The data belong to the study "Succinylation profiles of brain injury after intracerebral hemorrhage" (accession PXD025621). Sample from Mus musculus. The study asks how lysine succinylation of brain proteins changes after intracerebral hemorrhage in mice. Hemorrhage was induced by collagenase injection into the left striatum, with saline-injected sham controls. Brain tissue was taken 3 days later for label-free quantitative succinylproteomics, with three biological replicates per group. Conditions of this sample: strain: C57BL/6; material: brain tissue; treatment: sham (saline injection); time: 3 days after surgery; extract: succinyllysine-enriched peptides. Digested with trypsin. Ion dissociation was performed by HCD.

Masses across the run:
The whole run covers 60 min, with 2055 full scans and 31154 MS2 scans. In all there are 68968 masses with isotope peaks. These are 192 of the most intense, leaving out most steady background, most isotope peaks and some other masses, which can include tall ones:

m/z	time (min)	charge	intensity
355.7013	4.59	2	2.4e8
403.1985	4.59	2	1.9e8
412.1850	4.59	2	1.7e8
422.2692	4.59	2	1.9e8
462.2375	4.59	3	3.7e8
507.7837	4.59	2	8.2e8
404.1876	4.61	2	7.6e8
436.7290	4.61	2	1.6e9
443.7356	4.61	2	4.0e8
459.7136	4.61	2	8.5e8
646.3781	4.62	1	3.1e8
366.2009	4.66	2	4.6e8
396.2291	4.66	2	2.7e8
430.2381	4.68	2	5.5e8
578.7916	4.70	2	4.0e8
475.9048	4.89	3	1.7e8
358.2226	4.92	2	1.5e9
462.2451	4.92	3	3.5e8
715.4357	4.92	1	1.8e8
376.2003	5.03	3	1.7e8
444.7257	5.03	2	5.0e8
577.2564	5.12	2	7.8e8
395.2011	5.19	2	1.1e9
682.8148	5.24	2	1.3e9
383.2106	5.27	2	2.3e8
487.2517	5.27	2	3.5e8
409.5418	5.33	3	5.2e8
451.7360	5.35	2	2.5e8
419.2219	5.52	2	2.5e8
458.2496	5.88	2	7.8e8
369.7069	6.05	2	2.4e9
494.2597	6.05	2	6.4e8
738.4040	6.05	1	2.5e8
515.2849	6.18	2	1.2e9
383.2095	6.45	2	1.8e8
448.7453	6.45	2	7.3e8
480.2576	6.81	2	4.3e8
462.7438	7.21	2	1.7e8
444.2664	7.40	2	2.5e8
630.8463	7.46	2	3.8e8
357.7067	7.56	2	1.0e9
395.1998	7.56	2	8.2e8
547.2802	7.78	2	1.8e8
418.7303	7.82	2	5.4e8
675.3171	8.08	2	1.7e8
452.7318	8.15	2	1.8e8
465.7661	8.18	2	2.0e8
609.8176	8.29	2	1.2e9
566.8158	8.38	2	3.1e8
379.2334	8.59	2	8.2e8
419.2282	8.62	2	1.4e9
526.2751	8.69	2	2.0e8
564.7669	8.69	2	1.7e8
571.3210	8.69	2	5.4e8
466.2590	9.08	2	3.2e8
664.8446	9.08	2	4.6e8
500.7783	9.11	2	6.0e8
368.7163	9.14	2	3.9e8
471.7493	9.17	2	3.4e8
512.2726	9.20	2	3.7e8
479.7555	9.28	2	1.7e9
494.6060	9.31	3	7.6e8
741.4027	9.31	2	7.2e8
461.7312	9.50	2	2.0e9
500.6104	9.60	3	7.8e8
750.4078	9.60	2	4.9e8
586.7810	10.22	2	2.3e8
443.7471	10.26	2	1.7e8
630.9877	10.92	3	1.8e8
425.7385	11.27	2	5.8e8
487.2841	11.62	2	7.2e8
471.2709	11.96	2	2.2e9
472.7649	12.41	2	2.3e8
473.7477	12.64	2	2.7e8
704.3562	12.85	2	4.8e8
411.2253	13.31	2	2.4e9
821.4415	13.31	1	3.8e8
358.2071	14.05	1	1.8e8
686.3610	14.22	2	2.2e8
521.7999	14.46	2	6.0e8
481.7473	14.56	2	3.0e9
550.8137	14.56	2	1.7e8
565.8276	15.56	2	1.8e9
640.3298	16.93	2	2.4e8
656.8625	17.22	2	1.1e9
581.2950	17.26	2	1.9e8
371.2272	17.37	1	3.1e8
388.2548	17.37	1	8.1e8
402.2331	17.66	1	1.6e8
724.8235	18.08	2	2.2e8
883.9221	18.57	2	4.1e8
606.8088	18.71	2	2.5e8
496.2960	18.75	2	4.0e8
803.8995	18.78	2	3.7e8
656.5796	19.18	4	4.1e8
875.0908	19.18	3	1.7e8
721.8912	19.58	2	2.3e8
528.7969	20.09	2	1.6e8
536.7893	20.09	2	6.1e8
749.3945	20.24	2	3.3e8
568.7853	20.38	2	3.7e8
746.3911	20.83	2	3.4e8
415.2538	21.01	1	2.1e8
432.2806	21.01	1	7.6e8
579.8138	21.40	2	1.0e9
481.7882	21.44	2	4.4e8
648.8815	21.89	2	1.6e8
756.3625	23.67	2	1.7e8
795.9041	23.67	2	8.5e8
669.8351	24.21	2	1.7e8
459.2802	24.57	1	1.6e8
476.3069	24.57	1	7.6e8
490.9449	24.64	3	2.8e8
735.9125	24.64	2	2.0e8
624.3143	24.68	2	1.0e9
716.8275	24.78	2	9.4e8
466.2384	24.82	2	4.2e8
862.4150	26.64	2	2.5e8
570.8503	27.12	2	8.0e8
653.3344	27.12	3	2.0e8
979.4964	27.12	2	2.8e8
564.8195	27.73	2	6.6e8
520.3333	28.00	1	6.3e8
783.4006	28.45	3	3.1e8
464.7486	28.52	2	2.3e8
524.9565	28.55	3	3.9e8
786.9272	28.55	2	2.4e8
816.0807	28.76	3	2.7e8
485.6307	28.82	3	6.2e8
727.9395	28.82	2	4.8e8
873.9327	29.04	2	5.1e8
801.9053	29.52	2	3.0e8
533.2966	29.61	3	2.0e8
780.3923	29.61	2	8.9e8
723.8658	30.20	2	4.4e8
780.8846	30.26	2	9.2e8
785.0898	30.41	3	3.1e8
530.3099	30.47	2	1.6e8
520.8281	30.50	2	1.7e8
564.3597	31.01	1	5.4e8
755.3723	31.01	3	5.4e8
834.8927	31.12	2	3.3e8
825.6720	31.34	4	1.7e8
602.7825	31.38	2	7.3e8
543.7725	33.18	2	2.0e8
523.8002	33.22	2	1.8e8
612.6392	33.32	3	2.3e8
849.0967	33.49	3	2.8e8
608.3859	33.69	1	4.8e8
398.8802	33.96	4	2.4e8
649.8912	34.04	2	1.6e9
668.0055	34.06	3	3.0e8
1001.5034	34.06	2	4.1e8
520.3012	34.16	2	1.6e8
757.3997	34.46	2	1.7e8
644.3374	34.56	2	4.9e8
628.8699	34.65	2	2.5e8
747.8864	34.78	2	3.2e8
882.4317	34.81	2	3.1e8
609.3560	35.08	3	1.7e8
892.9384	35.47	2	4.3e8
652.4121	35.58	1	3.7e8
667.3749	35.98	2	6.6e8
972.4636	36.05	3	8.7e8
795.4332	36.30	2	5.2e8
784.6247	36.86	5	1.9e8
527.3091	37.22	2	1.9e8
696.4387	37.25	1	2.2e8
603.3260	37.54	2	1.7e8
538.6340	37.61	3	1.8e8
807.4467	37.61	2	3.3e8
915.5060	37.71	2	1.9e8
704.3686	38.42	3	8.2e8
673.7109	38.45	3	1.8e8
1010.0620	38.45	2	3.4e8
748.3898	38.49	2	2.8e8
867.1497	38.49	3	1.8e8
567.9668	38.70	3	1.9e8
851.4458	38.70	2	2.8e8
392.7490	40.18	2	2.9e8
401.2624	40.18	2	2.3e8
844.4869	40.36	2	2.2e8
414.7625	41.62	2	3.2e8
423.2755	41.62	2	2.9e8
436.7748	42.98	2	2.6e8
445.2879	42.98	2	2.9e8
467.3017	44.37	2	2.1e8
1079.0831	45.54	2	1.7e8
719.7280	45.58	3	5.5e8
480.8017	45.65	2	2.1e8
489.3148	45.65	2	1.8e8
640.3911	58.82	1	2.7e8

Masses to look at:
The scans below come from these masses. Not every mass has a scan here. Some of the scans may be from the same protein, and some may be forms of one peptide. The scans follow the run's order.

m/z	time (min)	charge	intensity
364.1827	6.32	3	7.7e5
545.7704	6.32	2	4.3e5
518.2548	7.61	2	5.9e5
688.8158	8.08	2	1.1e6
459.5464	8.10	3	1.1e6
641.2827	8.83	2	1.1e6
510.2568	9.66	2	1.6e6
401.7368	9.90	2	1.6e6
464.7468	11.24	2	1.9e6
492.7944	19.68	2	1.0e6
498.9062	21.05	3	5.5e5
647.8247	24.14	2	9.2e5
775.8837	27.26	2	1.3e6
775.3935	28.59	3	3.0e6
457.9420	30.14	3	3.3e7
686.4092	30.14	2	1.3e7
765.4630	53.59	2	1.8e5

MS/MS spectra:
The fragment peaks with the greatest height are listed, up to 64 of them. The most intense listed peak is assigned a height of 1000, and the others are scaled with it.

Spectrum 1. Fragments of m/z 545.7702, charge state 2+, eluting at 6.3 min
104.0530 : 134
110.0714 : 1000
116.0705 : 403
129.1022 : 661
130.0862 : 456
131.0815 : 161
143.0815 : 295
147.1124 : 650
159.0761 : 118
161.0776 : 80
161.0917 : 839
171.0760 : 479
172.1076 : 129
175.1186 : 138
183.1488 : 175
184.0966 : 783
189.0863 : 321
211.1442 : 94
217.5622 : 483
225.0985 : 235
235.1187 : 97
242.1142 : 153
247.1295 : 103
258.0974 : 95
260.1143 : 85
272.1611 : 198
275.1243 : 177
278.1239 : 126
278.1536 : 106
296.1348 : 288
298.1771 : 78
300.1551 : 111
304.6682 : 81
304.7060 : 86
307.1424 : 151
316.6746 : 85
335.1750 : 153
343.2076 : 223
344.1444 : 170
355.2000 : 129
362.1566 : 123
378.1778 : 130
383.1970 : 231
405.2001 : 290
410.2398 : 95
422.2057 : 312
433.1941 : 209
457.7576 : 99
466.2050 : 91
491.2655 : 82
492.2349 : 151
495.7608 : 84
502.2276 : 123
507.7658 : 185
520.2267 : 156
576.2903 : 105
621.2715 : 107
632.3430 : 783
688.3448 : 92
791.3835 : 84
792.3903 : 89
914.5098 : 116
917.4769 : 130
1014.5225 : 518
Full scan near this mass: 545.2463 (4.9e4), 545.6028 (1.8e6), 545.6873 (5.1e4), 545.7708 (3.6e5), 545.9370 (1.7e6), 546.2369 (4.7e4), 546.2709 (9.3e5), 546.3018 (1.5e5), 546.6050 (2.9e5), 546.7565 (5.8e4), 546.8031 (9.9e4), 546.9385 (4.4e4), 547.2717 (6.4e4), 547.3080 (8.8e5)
Ion assignments:
imm H 110.07
y1-H2O 129.10
y1-NH3 130.09
y1 147.11
a2 272.16
b2 300.16
y2 307.14
y3 378.18
y4 491.27
y6 791.38
Candidates:
1. K[Succinyl]AYHLAC[Carbamidomethyl]K, probability 99%
From: Protein kinase C and casein kinase substrate in neurons protein 1 (Pacsin1, Q61644)

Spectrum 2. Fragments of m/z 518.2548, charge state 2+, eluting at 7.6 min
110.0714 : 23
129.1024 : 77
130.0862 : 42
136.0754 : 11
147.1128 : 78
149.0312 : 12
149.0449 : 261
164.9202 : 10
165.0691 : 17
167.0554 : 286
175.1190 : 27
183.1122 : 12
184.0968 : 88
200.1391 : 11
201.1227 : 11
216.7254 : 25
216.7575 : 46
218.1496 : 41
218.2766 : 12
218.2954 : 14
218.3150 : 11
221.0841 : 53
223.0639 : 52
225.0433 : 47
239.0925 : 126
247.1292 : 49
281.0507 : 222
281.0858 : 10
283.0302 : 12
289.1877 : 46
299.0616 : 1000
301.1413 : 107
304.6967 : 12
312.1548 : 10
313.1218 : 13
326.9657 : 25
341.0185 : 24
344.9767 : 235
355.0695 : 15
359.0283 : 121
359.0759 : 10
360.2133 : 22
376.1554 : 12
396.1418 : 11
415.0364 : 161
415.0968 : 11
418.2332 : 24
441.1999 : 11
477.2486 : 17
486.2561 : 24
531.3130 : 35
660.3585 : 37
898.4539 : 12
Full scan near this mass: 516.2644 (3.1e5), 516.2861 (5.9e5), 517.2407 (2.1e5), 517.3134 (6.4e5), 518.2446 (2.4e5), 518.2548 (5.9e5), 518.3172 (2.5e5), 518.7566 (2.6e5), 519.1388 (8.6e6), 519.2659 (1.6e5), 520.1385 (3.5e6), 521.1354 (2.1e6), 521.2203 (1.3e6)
Ion assignments:
y1-H2O 129.10
y1-NH3 130.09
y1 147.11
y2-H2O 200.14
y2-NH3 201.12
y2 218.15
y3 289.19
b2-CH4SO 312.15
b2 376.16
y4 418.23
b3-CH4SO 441.20
prec-CH4SO²⁺ 486.26
y5 531.31
y6 660.36
Candidates:
1. M[Oxidation]K[Succinyl]ELEAAK, probability 90%
From: Protein kinase C and casein kinase substrate in neurons protein 1 (Pacsin1, Q61644)

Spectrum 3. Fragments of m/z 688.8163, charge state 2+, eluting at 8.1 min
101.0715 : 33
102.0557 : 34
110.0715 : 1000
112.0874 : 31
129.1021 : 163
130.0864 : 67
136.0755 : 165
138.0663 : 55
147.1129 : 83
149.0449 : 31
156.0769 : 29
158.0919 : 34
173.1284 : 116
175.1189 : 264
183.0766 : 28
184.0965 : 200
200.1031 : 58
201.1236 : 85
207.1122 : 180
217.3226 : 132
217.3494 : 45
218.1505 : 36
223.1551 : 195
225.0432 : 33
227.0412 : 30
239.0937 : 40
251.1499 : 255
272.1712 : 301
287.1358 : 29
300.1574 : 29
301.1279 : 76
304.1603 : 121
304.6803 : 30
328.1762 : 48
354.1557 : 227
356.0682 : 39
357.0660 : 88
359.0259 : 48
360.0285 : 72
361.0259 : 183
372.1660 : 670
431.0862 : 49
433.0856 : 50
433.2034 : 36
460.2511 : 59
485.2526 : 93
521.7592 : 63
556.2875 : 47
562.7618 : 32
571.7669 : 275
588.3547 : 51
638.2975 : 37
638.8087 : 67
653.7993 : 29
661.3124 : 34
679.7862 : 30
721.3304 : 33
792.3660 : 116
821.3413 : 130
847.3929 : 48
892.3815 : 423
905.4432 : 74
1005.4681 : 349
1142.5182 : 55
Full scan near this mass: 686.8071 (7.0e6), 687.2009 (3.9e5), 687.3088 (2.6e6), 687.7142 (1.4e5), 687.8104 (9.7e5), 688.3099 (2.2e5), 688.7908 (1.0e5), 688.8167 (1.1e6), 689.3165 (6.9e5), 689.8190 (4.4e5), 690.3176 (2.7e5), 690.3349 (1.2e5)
Ion assignments:
imm E 102.06
imm H 110.07
imm R-NH3 112.09
imm Y 136.08
y1-NH3 158.09
y1 175.12
a2 207.11
internal HL-CO 223.16
internal HL 251.15
y2-NH3 287.14
internal YH 301.13
y2 304.16
b3-H2O 354.16
b3 372.17
y3 433.20
b4 485.25
b5 556.29
y8-H2O²⁺ 562.76
y8²⁺ 571.77
y4 661.31
y5 821.34
y6 892.38
y7 1005.47
y8 1142.52
Candidates:
1. AYHLAC[Carbamidomethyl]K[Succinyl]EER, probability 99%
From: Protein kinase C and casein kinase substrate in neurons protein 1 (Pacsin1, Q61644)

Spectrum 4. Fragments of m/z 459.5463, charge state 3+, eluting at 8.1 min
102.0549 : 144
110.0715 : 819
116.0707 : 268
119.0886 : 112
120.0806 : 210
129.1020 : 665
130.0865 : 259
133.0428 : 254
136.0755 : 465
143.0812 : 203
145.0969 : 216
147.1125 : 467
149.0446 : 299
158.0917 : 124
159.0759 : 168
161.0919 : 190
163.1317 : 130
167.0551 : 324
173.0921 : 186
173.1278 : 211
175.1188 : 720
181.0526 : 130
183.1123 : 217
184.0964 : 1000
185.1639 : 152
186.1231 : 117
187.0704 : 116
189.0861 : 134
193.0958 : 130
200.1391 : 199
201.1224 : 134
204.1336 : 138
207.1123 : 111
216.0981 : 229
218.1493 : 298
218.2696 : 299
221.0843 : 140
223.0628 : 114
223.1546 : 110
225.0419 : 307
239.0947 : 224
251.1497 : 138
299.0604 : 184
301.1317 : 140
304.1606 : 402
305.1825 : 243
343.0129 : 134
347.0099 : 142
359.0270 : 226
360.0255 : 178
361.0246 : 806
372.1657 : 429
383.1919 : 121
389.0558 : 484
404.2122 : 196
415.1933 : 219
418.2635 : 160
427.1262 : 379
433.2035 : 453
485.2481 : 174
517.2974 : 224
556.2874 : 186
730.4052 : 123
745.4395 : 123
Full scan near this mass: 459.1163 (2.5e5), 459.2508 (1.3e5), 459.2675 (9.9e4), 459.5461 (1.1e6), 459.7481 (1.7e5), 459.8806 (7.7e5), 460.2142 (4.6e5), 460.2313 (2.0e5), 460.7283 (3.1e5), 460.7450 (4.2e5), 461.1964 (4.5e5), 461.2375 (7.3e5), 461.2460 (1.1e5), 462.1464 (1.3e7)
The same neutral mass as scan 3, in a different charge state and at about the same time. Shared peaks include that scan's b3, b4, b5, y1, y2 and y3.
Ion assignments:
imm E 102.05
imm H 110.07
imm C(cam) 133.04
imm Y 136.08
y1-NH3 158.09
y1 175.12
a2 207.11
y2 304.16
b3 372.17
y3-H2O 415.19
y3 433.20
b4 485.25
b5 556.29
Candidates:
1. AYHLAC[Carbamidomethyl]K[Succinyl]EER, probability 99%
From: Protein kinase C and casein kinase substrate in neurons protein 1 (Pacsin1, Q61644)

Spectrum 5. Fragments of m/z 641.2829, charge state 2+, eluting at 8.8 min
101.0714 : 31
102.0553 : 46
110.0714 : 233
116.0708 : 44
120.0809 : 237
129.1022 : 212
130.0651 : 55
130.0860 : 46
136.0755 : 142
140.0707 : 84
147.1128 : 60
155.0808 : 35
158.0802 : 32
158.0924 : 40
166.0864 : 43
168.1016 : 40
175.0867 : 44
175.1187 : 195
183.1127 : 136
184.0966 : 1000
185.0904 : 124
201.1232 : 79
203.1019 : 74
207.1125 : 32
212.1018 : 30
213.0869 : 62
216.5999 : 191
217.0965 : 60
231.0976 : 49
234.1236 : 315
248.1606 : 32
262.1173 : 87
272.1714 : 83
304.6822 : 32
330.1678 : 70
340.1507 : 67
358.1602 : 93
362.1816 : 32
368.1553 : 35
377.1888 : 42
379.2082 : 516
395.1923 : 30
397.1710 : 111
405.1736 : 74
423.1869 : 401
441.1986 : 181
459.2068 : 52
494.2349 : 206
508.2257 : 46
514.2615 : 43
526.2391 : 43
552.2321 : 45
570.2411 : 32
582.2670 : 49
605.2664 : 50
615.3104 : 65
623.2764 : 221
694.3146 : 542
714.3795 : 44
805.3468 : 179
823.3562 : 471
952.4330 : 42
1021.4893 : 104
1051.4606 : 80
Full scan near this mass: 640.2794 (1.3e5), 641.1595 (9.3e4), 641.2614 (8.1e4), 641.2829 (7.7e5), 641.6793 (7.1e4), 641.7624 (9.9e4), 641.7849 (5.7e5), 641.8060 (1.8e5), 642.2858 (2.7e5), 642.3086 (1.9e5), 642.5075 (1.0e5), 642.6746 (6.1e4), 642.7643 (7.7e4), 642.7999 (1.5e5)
Ion assignments:
a1 102.06
imm F 120.08
y1-NH3 158.09
y1 175.12
a2 203.10
b2-H2O 213.09
b2 231.10
internal TK[Succinyl] 330.17
internal K[Succinyl]E-H2O 340.15
internal K[Succinyl]E 358.16
y3-NH3 362.18
y3 379.21
b3-H2O 441.20
b3 459.21
y4 494.23
y8²⁺ 526.24
b4-H2O 570.24
y5-H2O 605.27
y5 623.28
y6 694.31
y7-H2O 805.35
y7 823.36
y8 1051.46
Candidates:
1. ETK[Succinyl]EAEDGFR, probability 99%
From: Protein kinase C and casein kinase substrate in neurons protein 1 (Pacsin1, Q61644) (or a close relative)

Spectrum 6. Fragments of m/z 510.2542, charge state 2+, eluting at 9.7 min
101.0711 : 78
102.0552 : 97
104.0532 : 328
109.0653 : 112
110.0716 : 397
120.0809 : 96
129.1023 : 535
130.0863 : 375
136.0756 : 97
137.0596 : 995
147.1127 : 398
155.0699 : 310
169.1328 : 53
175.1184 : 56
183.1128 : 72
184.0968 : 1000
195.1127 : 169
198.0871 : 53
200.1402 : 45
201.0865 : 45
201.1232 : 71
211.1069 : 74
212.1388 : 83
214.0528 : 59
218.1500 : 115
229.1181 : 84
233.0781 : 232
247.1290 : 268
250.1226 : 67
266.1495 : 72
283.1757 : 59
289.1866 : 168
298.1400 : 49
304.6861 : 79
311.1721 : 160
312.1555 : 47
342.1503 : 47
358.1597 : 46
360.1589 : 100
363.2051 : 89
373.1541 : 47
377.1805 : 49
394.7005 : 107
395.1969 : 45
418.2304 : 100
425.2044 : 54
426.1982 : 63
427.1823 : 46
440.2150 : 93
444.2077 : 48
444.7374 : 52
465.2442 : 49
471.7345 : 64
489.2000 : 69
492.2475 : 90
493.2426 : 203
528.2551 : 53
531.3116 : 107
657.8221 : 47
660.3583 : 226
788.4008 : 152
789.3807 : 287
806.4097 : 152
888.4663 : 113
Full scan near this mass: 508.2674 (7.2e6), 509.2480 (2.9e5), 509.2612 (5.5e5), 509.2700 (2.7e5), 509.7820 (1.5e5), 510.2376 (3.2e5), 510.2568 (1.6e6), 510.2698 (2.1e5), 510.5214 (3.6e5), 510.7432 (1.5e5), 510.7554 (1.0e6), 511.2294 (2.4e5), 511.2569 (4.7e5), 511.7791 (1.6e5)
Against scan 2, this peptide measures about 16.00 Da lighter. Recurring here: that scan's y1, y2, y3, y4, y5 and y6. Moved by the same mass: scan 2's b2 to 360.16.
Ion assignments:
imm E 102.06
imm M 104.05
y1-H2O 129.10
y1-NH3 130.09
y1 147.11
y2-H2O 200.14
y2-NH3 201.12
y2 218.15
y3 289.19
b2-H2O 342.15
b2 360.16
y4 418.23
y7²⁺ 444.74
b3 489.20
y5 531.31
y6 660.36
y7 888.47
Candidates:
1. MK[Succinyl]ELEAAK, probability 90%
From: Protein kinase C and casein kinase substrate in neurons protein 1 (Pacsin1, Q61644)

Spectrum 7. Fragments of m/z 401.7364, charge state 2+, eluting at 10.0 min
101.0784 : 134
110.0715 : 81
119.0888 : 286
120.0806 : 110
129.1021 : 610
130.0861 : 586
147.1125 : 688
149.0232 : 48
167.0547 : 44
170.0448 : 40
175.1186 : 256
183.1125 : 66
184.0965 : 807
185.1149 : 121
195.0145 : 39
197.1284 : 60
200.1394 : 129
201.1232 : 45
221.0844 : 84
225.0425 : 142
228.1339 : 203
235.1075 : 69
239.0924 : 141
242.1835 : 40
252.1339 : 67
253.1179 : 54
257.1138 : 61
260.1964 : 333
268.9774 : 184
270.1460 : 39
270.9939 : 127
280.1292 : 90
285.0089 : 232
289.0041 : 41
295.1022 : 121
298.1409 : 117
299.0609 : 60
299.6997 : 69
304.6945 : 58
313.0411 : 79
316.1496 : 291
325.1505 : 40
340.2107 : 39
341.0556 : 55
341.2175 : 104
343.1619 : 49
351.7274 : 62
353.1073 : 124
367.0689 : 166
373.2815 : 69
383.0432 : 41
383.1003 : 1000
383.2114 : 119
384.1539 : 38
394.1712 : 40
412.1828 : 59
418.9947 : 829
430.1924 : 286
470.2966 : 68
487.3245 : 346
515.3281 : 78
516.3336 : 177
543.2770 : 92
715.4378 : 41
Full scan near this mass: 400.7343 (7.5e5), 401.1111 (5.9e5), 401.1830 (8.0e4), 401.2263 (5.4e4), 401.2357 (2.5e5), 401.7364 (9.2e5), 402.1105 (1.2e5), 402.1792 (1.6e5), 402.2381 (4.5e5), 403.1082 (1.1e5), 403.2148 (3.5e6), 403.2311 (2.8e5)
Ion assignments:
y1-H2O 129.10
y1-NH3 130.09
y1 147.11
b2-H2O 183.11
b2 201.12
y2 260.20
b3-H2O 298.14
b3 316.15
internal NLI 341.22
internal LDN 343.16
y3 373.28
b4-H2O 412.18
b4 430.19
y4-NH3 470.30
y4 487.32
b5 543.28
y6 715.44
Candidates:
1. SLDNLIK, probability 99%
From: Sciellin (Scel, Q9EQG3)

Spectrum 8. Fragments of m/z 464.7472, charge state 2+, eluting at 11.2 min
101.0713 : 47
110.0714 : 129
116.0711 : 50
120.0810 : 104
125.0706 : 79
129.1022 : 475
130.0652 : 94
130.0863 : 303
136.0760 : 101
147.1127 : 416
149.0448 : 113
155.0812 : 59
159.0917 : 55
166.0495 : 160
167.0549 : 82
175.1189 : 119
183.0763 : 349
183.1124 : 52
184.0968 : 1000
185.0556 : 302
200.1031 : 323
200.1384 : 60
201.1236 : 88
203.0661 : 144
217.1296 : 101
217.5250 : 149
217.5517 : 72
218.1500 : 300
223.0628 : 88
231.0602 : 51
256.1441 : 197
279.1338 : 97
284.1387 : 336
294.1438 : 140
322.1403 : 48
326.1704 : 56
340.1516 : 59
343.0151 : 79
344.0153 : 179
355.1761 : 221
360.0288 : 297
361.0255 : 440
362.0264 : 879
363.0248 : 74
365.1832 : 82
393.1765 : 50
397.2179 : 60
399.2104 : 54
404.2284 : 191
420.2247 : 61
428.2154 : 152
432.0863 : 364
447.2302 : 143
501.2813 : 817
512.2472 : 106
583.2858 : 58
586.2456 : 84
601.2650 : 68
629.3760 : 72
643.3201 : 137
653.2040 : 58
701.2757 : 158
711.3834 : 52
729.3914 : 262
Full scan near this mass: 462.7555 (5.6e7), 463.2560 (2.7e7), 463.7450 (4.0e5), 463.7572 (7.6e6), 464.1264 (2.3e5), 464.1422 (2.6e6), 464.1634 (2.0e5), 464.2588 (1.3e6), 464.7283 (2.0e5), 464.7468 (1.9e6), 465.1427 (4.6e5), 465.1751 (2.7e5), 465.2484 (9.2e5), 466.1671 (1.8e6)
Ion assignments:
imm Q 101.07
y1-H2O 129.10
y1-NH3 130.09
y1 147.11
imm W 159.09
b2-NH3 183.08
b2 200.10
y2-H2O 200.14
y2-NH3 201.12
y2 218.15
internal PWA 355.18
y3 404.23
b3 428.22
y4 501.28
internal K[Succinyl]PW 512.25
internal K[Succinyl]PWA 583.29
y5 729.39
Candidates:
1. AQK[Succinyl]PWAK, probability 99%
From: Protein kinase C and casein kinase substrate in neurons protein 1 (Pacsin1, Q61644) (or a close relative)

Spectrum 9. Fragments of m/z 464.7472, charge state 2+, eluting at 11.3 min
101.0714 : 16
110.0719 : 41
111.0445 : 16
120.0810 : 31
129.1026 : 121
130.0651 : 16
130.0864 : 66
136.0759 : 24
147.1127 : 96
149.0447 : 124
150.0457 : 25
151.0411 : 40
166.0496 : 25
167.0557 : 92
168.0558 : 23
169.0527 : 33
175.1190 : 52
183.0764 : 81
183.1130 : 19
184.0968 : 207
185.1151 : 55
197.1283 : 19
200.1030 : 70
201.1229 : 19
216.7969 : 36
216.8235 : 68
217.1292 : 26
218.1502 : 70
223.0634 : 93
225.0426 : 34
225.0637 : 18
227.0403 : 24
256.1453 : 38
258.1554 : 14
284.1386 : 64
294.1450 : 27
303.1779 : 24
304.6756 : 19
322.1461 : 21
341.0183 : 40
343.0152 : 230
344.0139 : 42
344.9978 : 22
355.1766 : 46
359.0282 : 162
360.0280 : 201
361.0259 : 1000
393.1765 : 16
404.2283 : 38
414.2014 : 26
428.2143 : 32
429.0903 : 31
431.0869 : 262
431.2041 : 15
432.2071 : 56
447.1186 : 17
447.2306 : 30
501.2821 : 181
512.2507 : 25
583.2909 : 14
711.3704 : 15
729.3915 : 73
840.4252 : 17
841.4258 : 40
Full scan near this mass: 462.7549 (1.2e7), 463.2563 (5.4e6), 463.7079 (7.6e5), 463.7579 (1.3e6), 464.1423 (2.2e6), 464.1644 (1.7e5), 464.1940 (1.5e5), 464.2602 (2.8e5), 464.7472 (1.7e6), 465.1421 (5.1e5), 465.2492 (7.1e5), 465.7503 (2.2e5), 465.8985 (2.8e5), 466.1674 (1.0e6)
The same precursor as scan 8 and at about the same time. Recurring here: that scan's b2, b3, y1, y2, y3, y4 and y5.
Ion assignments:
imm Q 101.07
y1-H2O 129.10
y1-NH3 130.09
y1 147.11
b2-NH3 183.08
b2 200.10
y2-NH3 201.12
y2 218.15
y3 404.23
b3 428.21
y4 501.28
y5 729.39
y6-NH3 840.43
Candidates:
1. AQK[Succinyl]PWAK, probability 99%
From: Protein kinase C and casein kinase substrate in neurons protein 1 (Pacsin1, Q61644) (or a close relative)

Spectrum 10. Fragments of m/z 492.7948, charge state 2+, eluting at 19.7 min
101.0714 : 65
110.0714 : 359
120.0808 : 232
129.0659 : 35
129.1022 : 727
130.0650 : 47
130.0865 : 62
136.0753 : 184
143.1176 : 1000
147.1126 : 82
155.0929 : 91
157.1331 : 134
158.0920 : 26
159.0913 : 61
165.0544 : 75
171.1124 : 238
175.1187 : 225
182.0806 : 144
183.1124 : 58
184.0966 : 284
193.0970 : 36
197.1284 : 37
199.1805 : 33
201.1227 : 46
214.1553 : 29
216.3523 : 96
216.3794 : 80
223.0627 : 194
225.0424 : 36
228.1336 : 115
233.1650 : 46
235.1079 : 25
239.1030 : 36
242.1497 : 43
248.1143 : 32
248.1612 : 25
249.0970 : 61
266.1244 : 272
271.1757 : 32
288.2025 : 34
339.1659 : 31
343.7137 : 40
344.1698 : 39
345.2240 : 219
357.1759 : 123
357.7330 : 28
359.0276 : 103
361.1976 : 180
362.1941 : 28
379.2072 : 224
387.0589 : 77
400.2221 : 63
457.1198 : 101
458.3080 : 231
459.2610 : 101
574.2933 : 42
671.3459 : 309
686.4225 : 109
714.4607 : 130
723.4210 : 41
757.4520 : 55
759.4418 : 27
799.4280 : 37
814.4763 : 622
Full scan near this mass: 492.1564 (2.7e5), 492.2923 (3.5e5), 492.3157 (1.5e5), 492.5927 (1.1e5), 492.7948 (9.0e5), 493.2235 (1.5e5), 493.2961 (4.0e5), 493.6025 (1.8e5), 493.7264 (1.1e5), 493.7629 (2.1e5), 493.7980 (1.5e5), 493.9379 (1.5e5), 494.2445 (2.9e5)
Ion assignments:
a2 143.12
y1-NH3 158.09
b2 171.11
y1 175.12
b3 228.13
y2-NH3 271.18
y2 288.20
y5²⁺ 343.71
y3 345.22
internal GAK[Succinyl] 357.18
y4 458.31
y5 686.42
y6 757.45
y7 814.48
Candidates:
1. AVGAK[Succinyl]LGLR, probability 99%
From: NADH dehydrogenase [ubiquinone] 1 alpha subcomplex subunit 2 (Ndufa2, Q9CQ75)

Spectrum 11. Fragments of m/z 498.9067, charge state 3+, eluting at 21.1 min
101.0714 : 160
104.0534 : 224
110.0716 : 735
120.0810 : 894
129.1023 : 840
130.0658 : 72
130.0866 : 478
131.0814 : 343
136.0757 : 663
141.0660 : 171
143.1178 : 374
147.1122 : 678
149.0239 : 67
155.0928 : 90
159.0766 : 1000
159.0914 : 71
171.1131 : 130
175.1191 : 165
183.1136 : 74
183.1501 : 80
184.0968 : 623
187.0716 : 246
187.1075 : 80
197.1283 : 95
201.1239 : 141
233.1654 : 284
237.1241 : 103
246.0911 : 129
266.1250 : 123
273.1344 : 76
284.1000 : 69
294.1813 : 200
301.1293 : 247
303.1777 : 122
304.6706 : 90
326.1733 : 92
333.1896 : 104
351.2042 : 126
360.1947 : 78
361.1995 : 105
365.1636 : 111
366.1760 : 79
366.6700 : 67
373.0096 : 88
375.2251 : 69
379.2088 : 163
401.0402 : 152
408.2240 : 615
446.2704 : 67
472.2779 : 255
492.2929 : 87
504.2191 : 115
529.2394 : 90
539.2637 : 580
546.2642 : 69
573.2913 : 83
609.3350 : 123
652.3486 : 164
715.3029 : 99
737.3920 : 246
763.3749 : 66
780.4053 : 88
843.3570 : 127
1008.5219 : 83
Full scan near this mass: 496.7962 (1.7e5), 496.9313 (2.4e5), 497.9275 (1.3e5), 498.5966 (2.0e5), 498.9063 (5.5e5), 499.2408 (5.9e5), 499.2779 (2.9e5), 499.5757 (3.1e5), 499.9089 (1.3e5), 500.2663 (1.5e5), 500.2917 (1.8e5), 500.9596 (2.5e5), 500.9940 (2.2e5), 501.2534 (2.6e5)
Ion assignments:
imm Q 101.07
imm M 104.05
imm H 110.07
imm F 120.08
y1-H2O 129.10
y1-NH3 130.09
imm Y 136.08
y1 147.11
a2 159.08
b2 187.07
internal MGG 246.09
internal YH-CO 273.13
y2 294.18
internal YH 301.13
y3 351.20
internal HK[Succinyl] 366.18
y4 408.22
internal YHK[Succinyl] 529.24
y5 539.26
y9²⁺ 573.29
y6 652.35
b5 715.30
y7-NH3 763.37
y7 780.41
b6 843.36
y8 1008.52
Candidates:
1. DAYHK[Succinyl]QIMGGFK, probability 99%
From: Protein kinase C and casein kinase substrate in neurons protein 1 (Pacsin1, Q61644)
Probable co-eluting peptide: FIQYLASR (2+), giving y1 175.12, y3 333.19, y4 446.27, y5 609.34, y6 737.39

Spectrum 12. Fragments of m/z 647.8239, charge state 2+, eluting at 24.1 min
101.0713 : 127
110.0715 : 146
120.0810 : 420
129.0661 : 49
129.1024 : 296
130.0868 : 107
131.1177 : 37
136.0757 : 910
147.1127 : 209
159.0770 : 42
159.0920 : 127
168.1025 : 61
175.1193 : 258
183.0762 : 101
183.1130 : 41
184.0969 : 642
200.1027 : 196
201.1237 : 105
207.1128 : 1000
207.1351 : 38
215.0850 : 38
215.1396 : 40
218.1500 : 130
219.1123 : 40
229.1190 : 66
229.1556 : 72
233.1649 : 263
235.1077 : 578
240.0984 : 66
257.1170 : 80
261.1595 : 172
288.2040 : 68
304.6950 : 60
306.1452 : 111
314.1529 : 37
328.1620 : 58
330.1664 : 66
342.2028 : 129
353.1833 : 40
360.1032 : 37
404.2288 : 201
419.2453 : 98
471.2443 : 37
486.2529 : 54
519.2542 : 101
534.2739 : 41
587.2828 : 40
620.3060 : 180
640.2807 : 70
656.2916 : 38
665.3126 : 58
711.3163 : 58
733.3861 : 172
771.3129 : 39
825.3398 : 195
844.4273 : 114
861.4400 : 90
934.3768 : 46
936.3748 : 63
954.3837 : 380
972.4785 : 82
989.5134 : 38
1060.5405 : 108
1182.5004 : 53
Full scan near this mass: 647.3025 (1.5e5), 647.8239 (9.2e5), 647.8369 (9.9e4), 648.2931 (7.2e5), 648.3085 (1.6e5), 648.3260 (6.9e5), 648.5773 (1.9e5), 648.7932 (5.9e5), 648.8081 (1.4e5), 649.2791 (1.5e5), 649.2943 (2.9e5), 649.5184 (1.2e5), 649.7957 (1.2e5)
Ion assignments:
imm Q 101.07
y1-H2O 129.10
y1-NH3 130.09
imm Y 136.08
y1 147.11
imm W 159.09
internal AQ 200.10
y2-NH3 201.12
a2 207.11
internal LT 215.14
y2 218.15
b2 235.11
b3 306.15
internal AQQ 328.16
internal LTD 330.17
y3 404.23
y8-H2O²⁺ 486.25
y4 519.25
y5 620.31
y6 733.39
y7-NH3 844.43
y7 861.44
y8-NH3 972.48
y8 989.51
y9 1060.54
Candidates:
1. AYAQQLTDWAK, probability 99%
From: Protein kinase C and casein kinase substrate in neurons protein 1 (Pacsin1, Q61644)

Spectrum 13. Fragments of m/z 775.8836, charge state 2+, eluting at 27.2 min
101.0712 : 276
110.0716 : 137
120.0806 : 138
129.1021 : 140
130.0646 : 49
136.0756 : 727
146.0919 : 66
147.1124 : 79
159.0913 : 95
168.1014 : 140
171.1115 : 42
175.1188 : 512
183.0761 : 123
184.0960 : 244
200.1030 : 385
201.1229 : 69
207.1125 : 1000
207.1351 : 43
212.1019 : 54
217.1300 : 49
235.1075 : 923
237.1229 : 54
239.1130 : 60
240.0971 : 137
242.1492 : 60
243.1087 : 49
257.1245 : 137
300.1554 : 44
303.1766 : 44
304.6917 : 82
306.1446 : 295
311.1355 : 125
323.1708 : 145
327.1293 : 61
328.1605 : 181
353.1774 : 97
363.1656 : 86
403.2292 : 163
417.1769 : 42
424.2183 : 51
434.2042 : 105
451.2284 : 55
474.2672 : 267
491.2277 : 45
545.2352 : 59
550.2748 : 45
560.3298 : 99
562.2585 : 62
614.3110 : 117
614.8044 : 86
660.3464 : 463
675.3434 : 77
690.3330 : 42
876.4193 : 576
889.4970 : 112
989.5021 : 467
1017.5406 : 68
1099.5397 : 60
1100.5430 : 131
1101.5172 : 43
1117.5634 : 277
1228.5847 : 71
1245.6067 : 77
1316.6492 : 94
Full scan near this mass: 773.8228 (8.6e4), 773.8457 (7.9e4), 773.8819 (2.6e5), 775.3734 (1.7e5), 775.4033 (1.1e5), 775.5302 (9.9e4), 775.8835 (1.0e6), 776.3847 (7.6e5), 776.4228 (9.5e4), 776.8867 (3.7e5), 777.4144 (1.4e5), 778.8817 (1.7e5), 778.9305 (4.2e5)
Against scan 12, the neutral mass is about 256.12 Da heavier. Recurring here: scan 12's b2 and b3. Moved by the same mass: scan 12's y1 to 403.23 (y2 here), y2 to 474.27 (y3 here), y3 to 660.35 (y4 here), y5 to 876.42 (y6 here), y6 to 989.50 (y7 here).
Ion assignments:
imm Q 101.07
imm Y 136.08
imm W 159.09
y1 175.12
internal AQ 200.10
a2 207.11
b2 235.11
internal QL 242.15
internal QQ 257.12
internal AK[Succinyl] 300.16
b3 306.14
internal AQQ 328.16
internal YAQ 363.17
y2 403.23
b4-NH3 417.18
b4 434.20
y3 474.27
internal YAQQ 491.23
b5-NH3 545.24
y8-H2O²⁺ 550.27
b5 562.26
y9-H2O²⁺ 614.31
y9-NH3²⁺ 614.80
y4 660.35
b6 675.34
y6 876.42
y7 989.50
y8-NH3 1100.54
y8 1117.56
y9-NH3 1228.58
y10 1316.65
Candidates:
1. AYAQQLTDWAK[Succinyl]R, probability 99%
From: Protein kinase C and casein kinase substrate in neurons protein 1 (Pacsin1, Q61644)

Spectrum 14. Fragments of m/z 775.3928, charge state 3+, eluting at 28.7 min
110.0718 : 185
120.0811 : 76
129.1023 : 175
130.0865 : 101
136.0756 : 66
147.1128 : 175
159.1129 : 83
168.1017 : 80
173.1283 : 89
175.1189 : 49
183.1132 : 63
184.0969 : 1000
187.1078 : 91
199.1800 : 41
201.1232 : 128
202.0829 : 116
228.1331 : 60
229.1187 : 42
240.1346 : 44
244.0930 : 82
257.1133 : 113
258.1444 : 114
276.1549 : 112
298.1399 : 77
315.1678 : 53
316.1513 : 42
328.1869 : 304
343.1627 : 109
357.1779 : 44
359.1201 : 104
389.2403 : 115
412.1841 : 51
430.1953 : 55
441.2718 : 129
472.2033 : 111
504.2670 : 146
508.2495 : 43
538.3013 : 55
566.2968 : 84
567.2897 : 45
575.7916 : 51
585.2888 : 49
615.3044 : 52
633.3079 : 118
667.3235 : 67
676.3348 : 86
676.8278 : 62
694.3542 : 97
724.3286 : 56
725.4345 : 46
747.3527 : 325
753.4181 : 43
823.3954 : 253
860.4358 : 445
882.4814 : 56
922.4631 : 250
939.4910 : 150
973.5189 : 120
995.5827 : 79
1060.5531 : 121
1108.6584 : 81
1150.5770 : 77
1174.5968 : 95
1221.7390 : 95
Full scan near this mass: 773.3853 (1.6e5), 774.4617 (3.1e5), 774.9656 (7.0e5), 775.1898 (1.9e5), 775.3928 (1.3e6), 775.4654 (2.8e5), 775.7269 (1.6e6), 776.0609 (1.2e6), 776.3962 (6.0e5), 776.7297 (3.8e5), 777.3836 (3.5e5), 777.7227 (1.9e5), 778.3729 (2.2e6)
Ion assignments:
imm H 110.07
y1-H2O 129.10
y1-NH3 130.09
y1 147.11
a2 159.11
internal SL-CO 173.13
internal SL-H2O 183.11
b2 187.11
internal SL 201.12
internal NS 202.08
internal LN 228.13
internal EV 229.12
internal NE 244.09
y2-H2O 258.14
y2 276.15
b3-H2O 298.14
internal NSL 315.17
b3 316.15
internal VK[Succinyl] 328.19
internal K[Succinyl]N 343.16
internal QEV 357.18
internal NED 359.12
y3 389.24
internal K[Succinyl]NS-H2O 412.18
internal K[Succinyl]NS 430.20
internal LNED 472.20
y4 504.27
internal ELHQ 508.25
a5 538.30
b5 566.30
b9²⁺ 575.79
internal QEVK[Succinyl] 585.29
y5-H2O 615.30
y5 633.31
b11-H2O²⁺ 667.32
b11²⁺ 676.33
b6 694.35
y6 747.35
b7 823.40
y7 860.44
b8 922.46
y8 973.52
y9 1060.55
b9 1150.58
y10 1174.60
Candidates:
1. VSELHQEVK[Succinyl]NSLLNEDLEK, probability 99%
From: Protein kinase C and casein kinase substrate in neurons protein 1 (Pacsin1, Q61644)

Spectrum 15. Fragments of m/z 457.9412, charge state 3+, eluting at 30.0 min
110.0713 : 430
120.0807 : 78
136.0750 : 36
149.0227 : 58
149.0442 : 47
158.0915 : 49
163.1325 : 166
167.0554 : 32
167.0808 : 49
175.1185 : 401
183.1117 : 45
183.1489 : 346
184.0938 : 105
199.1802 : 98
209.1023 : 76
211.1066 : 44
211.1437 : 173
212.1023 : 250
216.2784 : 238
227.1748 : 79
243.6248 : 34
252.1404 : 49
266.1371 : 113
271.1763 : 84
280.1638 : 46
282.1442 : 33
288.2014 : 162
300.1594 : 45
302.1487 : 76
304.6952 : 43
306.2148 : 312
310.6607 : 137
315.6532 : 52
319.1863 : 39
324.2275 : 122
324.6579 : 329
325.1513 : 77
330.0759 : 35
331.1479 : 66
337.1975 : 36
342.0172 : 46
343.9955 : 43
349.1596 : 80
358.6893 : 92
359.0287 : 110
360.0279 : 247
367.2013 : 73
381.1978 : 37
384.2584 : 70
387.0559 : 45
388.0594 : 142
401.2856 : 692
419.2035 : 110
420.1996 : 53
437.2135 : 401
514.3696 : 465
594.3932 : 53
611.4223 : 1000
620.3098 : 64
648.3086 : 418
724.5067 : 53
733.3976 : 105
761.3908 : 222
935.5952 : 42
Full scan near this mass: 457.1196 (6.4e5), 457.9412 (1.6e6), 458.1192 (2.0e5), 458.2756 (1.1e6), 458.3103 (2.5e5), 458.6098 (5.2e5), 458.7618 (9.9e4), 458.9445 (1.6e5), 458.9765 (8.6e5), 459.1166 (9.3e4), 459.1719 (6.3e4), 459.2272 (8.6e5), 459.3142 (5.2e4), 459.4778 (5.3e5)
Ion assignments:
imm H 110.07
y1-NH3 158.09
y1 175.12
internal LP-CO 183.15
internal IL-CO 199.18
internal AH 209.10
internal LP 211.14
internal PN 212.10
internal IL 227.17
y2-NH3 271.18
b2-H2O 282.14
y2 288.20
y5²⁺ 306.21
b5-H2O²⁺ 315.65
internal LPI 324.23
b5²⁺ 324.66
internal HPN 349.16
b6²⁺ 381.20
y3-NH3 384.26
y3 401.29
b3-H2O 419.20
internal AHPN 420.20
b3 437.21
y4 514.37
y5-NH3 594.39
y5 611.42
a5 620.31
b5 648.31
y6 724.51
a6 733.40
b6 761.39
y8 935.60
Candidates:
1. K[Succinyl]AHPNLPILIR, probability 99%
From: NADH dehydrogenase [ubiquinone] 1 alpha subcomplex subunit 2 (Ndufa2, Q9CQ75)

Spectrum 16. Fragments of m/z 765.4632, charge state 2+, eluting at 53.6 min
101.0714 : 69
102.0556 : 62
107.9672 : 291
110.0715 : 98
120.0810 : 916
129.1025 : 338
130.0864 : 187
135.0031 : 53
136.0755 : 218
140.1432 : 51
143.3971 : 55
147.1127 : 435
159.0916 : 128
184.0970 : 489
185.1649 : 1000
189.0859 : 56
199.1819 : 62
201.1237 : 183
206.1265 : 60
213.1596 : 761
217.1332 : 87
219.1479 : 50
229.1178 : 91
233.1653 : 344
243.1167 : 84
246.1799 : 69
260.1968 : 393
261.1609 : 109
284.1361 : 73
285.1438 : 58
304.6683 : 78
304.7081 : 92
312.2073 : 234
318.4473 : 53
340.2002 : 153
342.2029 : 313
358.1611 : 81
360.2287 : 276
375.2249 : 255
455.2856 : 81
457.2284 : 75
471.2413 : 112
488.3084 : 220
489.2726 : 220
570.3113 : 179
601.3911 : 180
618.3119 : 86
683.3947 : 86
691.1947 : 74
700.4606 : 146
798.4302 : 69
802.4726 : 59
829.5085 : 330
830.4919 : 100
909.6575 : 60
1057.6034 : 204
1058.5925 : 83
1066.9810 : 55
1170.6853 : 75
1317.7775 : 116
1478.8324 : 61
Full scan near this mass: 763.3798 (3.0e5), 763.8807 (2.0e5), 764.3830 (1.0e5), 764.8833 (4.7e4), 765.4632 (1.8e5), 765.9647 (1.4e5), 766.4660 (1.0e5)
Ion assignments:
imm E 102.06
imm F 120.08
y1-H2O 129.10
y1-NH3 130.09
y1 147.11
a2 185.16
internal EV-CO 201.12
b2 213.16
internal EV 229.12
internal FL-CO 233.17
y2 260.20
internal FL 261.16
internal LK[Succinyl] 342.20
internal K[Succinyl]E 358.16
b3 360.23
y3 375.22
internal EVLL 455.29
internal K[Succinyl]EV 457.23
internal LK[Succinyl]E 471.24
y4 488.31
internal FLK[Succinyl] 489.27
internal LK[Succinyl]EV 570.31
y5 601.39
internal FLK[Succinyl]E 618.31
y6 700.46
y7 829.51
y8 1057.60
y10 1317.78
Candidates:
1. LVFLK[Succinyl]EVLLDIK, probability 99%
From: Protein kinase C and casein kinase substrate in neurons protein 1 (Pacsin1, Q61644)

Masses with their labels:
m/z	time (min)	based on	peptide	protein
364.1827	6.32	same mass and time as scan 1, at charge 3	K[Succinyl]AYHLAC[Carbamidomethyl]K	Pacsin1
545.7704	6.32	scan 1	K[Succinyl]AYHLAC[Carbamidomethyl]K	Pacsin1
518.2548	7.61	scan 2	M[Oxidation]K[Succinyl]ELEAAK	Pacsin1
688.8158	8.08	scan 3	AYHLAC[Carbamidomethyl]K[Succinyl]EER	Pacsin1
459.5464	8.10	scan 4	AYHLAC[Carbamidomethyl]K[Succinyl]EER	Pacsin1
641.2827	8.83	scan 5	ETK[Succinyl]EAEDGFR	Pacsin1 (or a close relative)
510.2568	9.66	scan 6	MK[Succinyl]ELEAAK	Pacsin1
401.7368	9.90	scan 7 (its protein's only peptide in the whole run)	SLDNLIK	Scel (rests on one peptide)
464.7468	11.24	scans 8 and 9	AQK[Succinyl]PWAK	Pacsin1 (or a close relative)
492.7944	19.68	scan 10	AVGAK[Succinyl]LGLR	Ndufa2
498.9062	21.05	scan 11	DAYHK[Succinyl]QIMGGFK	Pacsin1
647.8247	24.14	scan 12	AYAQQLTDWAK	Pacsin1
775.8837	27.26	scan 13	AYAQQLTDWAK[Succinyl]R	Pacsin1
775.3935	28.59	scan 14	VSELHQEVK[Succinyl]NSLLNEDLEK	Pacsin1
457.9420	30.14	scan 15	K[Succinyl]AHPNLPILIR	Ndufa2
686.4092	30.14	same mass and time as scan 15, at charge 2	K[Succinyl]AHPNLPILIR	Ndufa2
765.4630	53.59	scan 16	LVFLK[Succinyl]EVLLDIK	Pacsin1

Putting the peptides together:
- Scans 1, 2, 3, 4, 5, 6, 8, 9, 11, 12, 13, 14 and 16: 10 peptides of Protein kinase C and casein kinase substrate in neurons protein 1 (Pacsin1, Q61644). These scans cover residues 52-63, 91-109, 116-137, 139-145, 147-165 and 239-250 of its 441 residues. 2 of the peptides could also come from a close relative.
- Scans 10 and 15: 2 peptides of NADH dehydrogenase [ubiquinone] 1 alpha subcomplex subunit 2 (Ndufa2, Q9CQ75). These scans cover residues 9-17 and 46-56 of its 99 residues.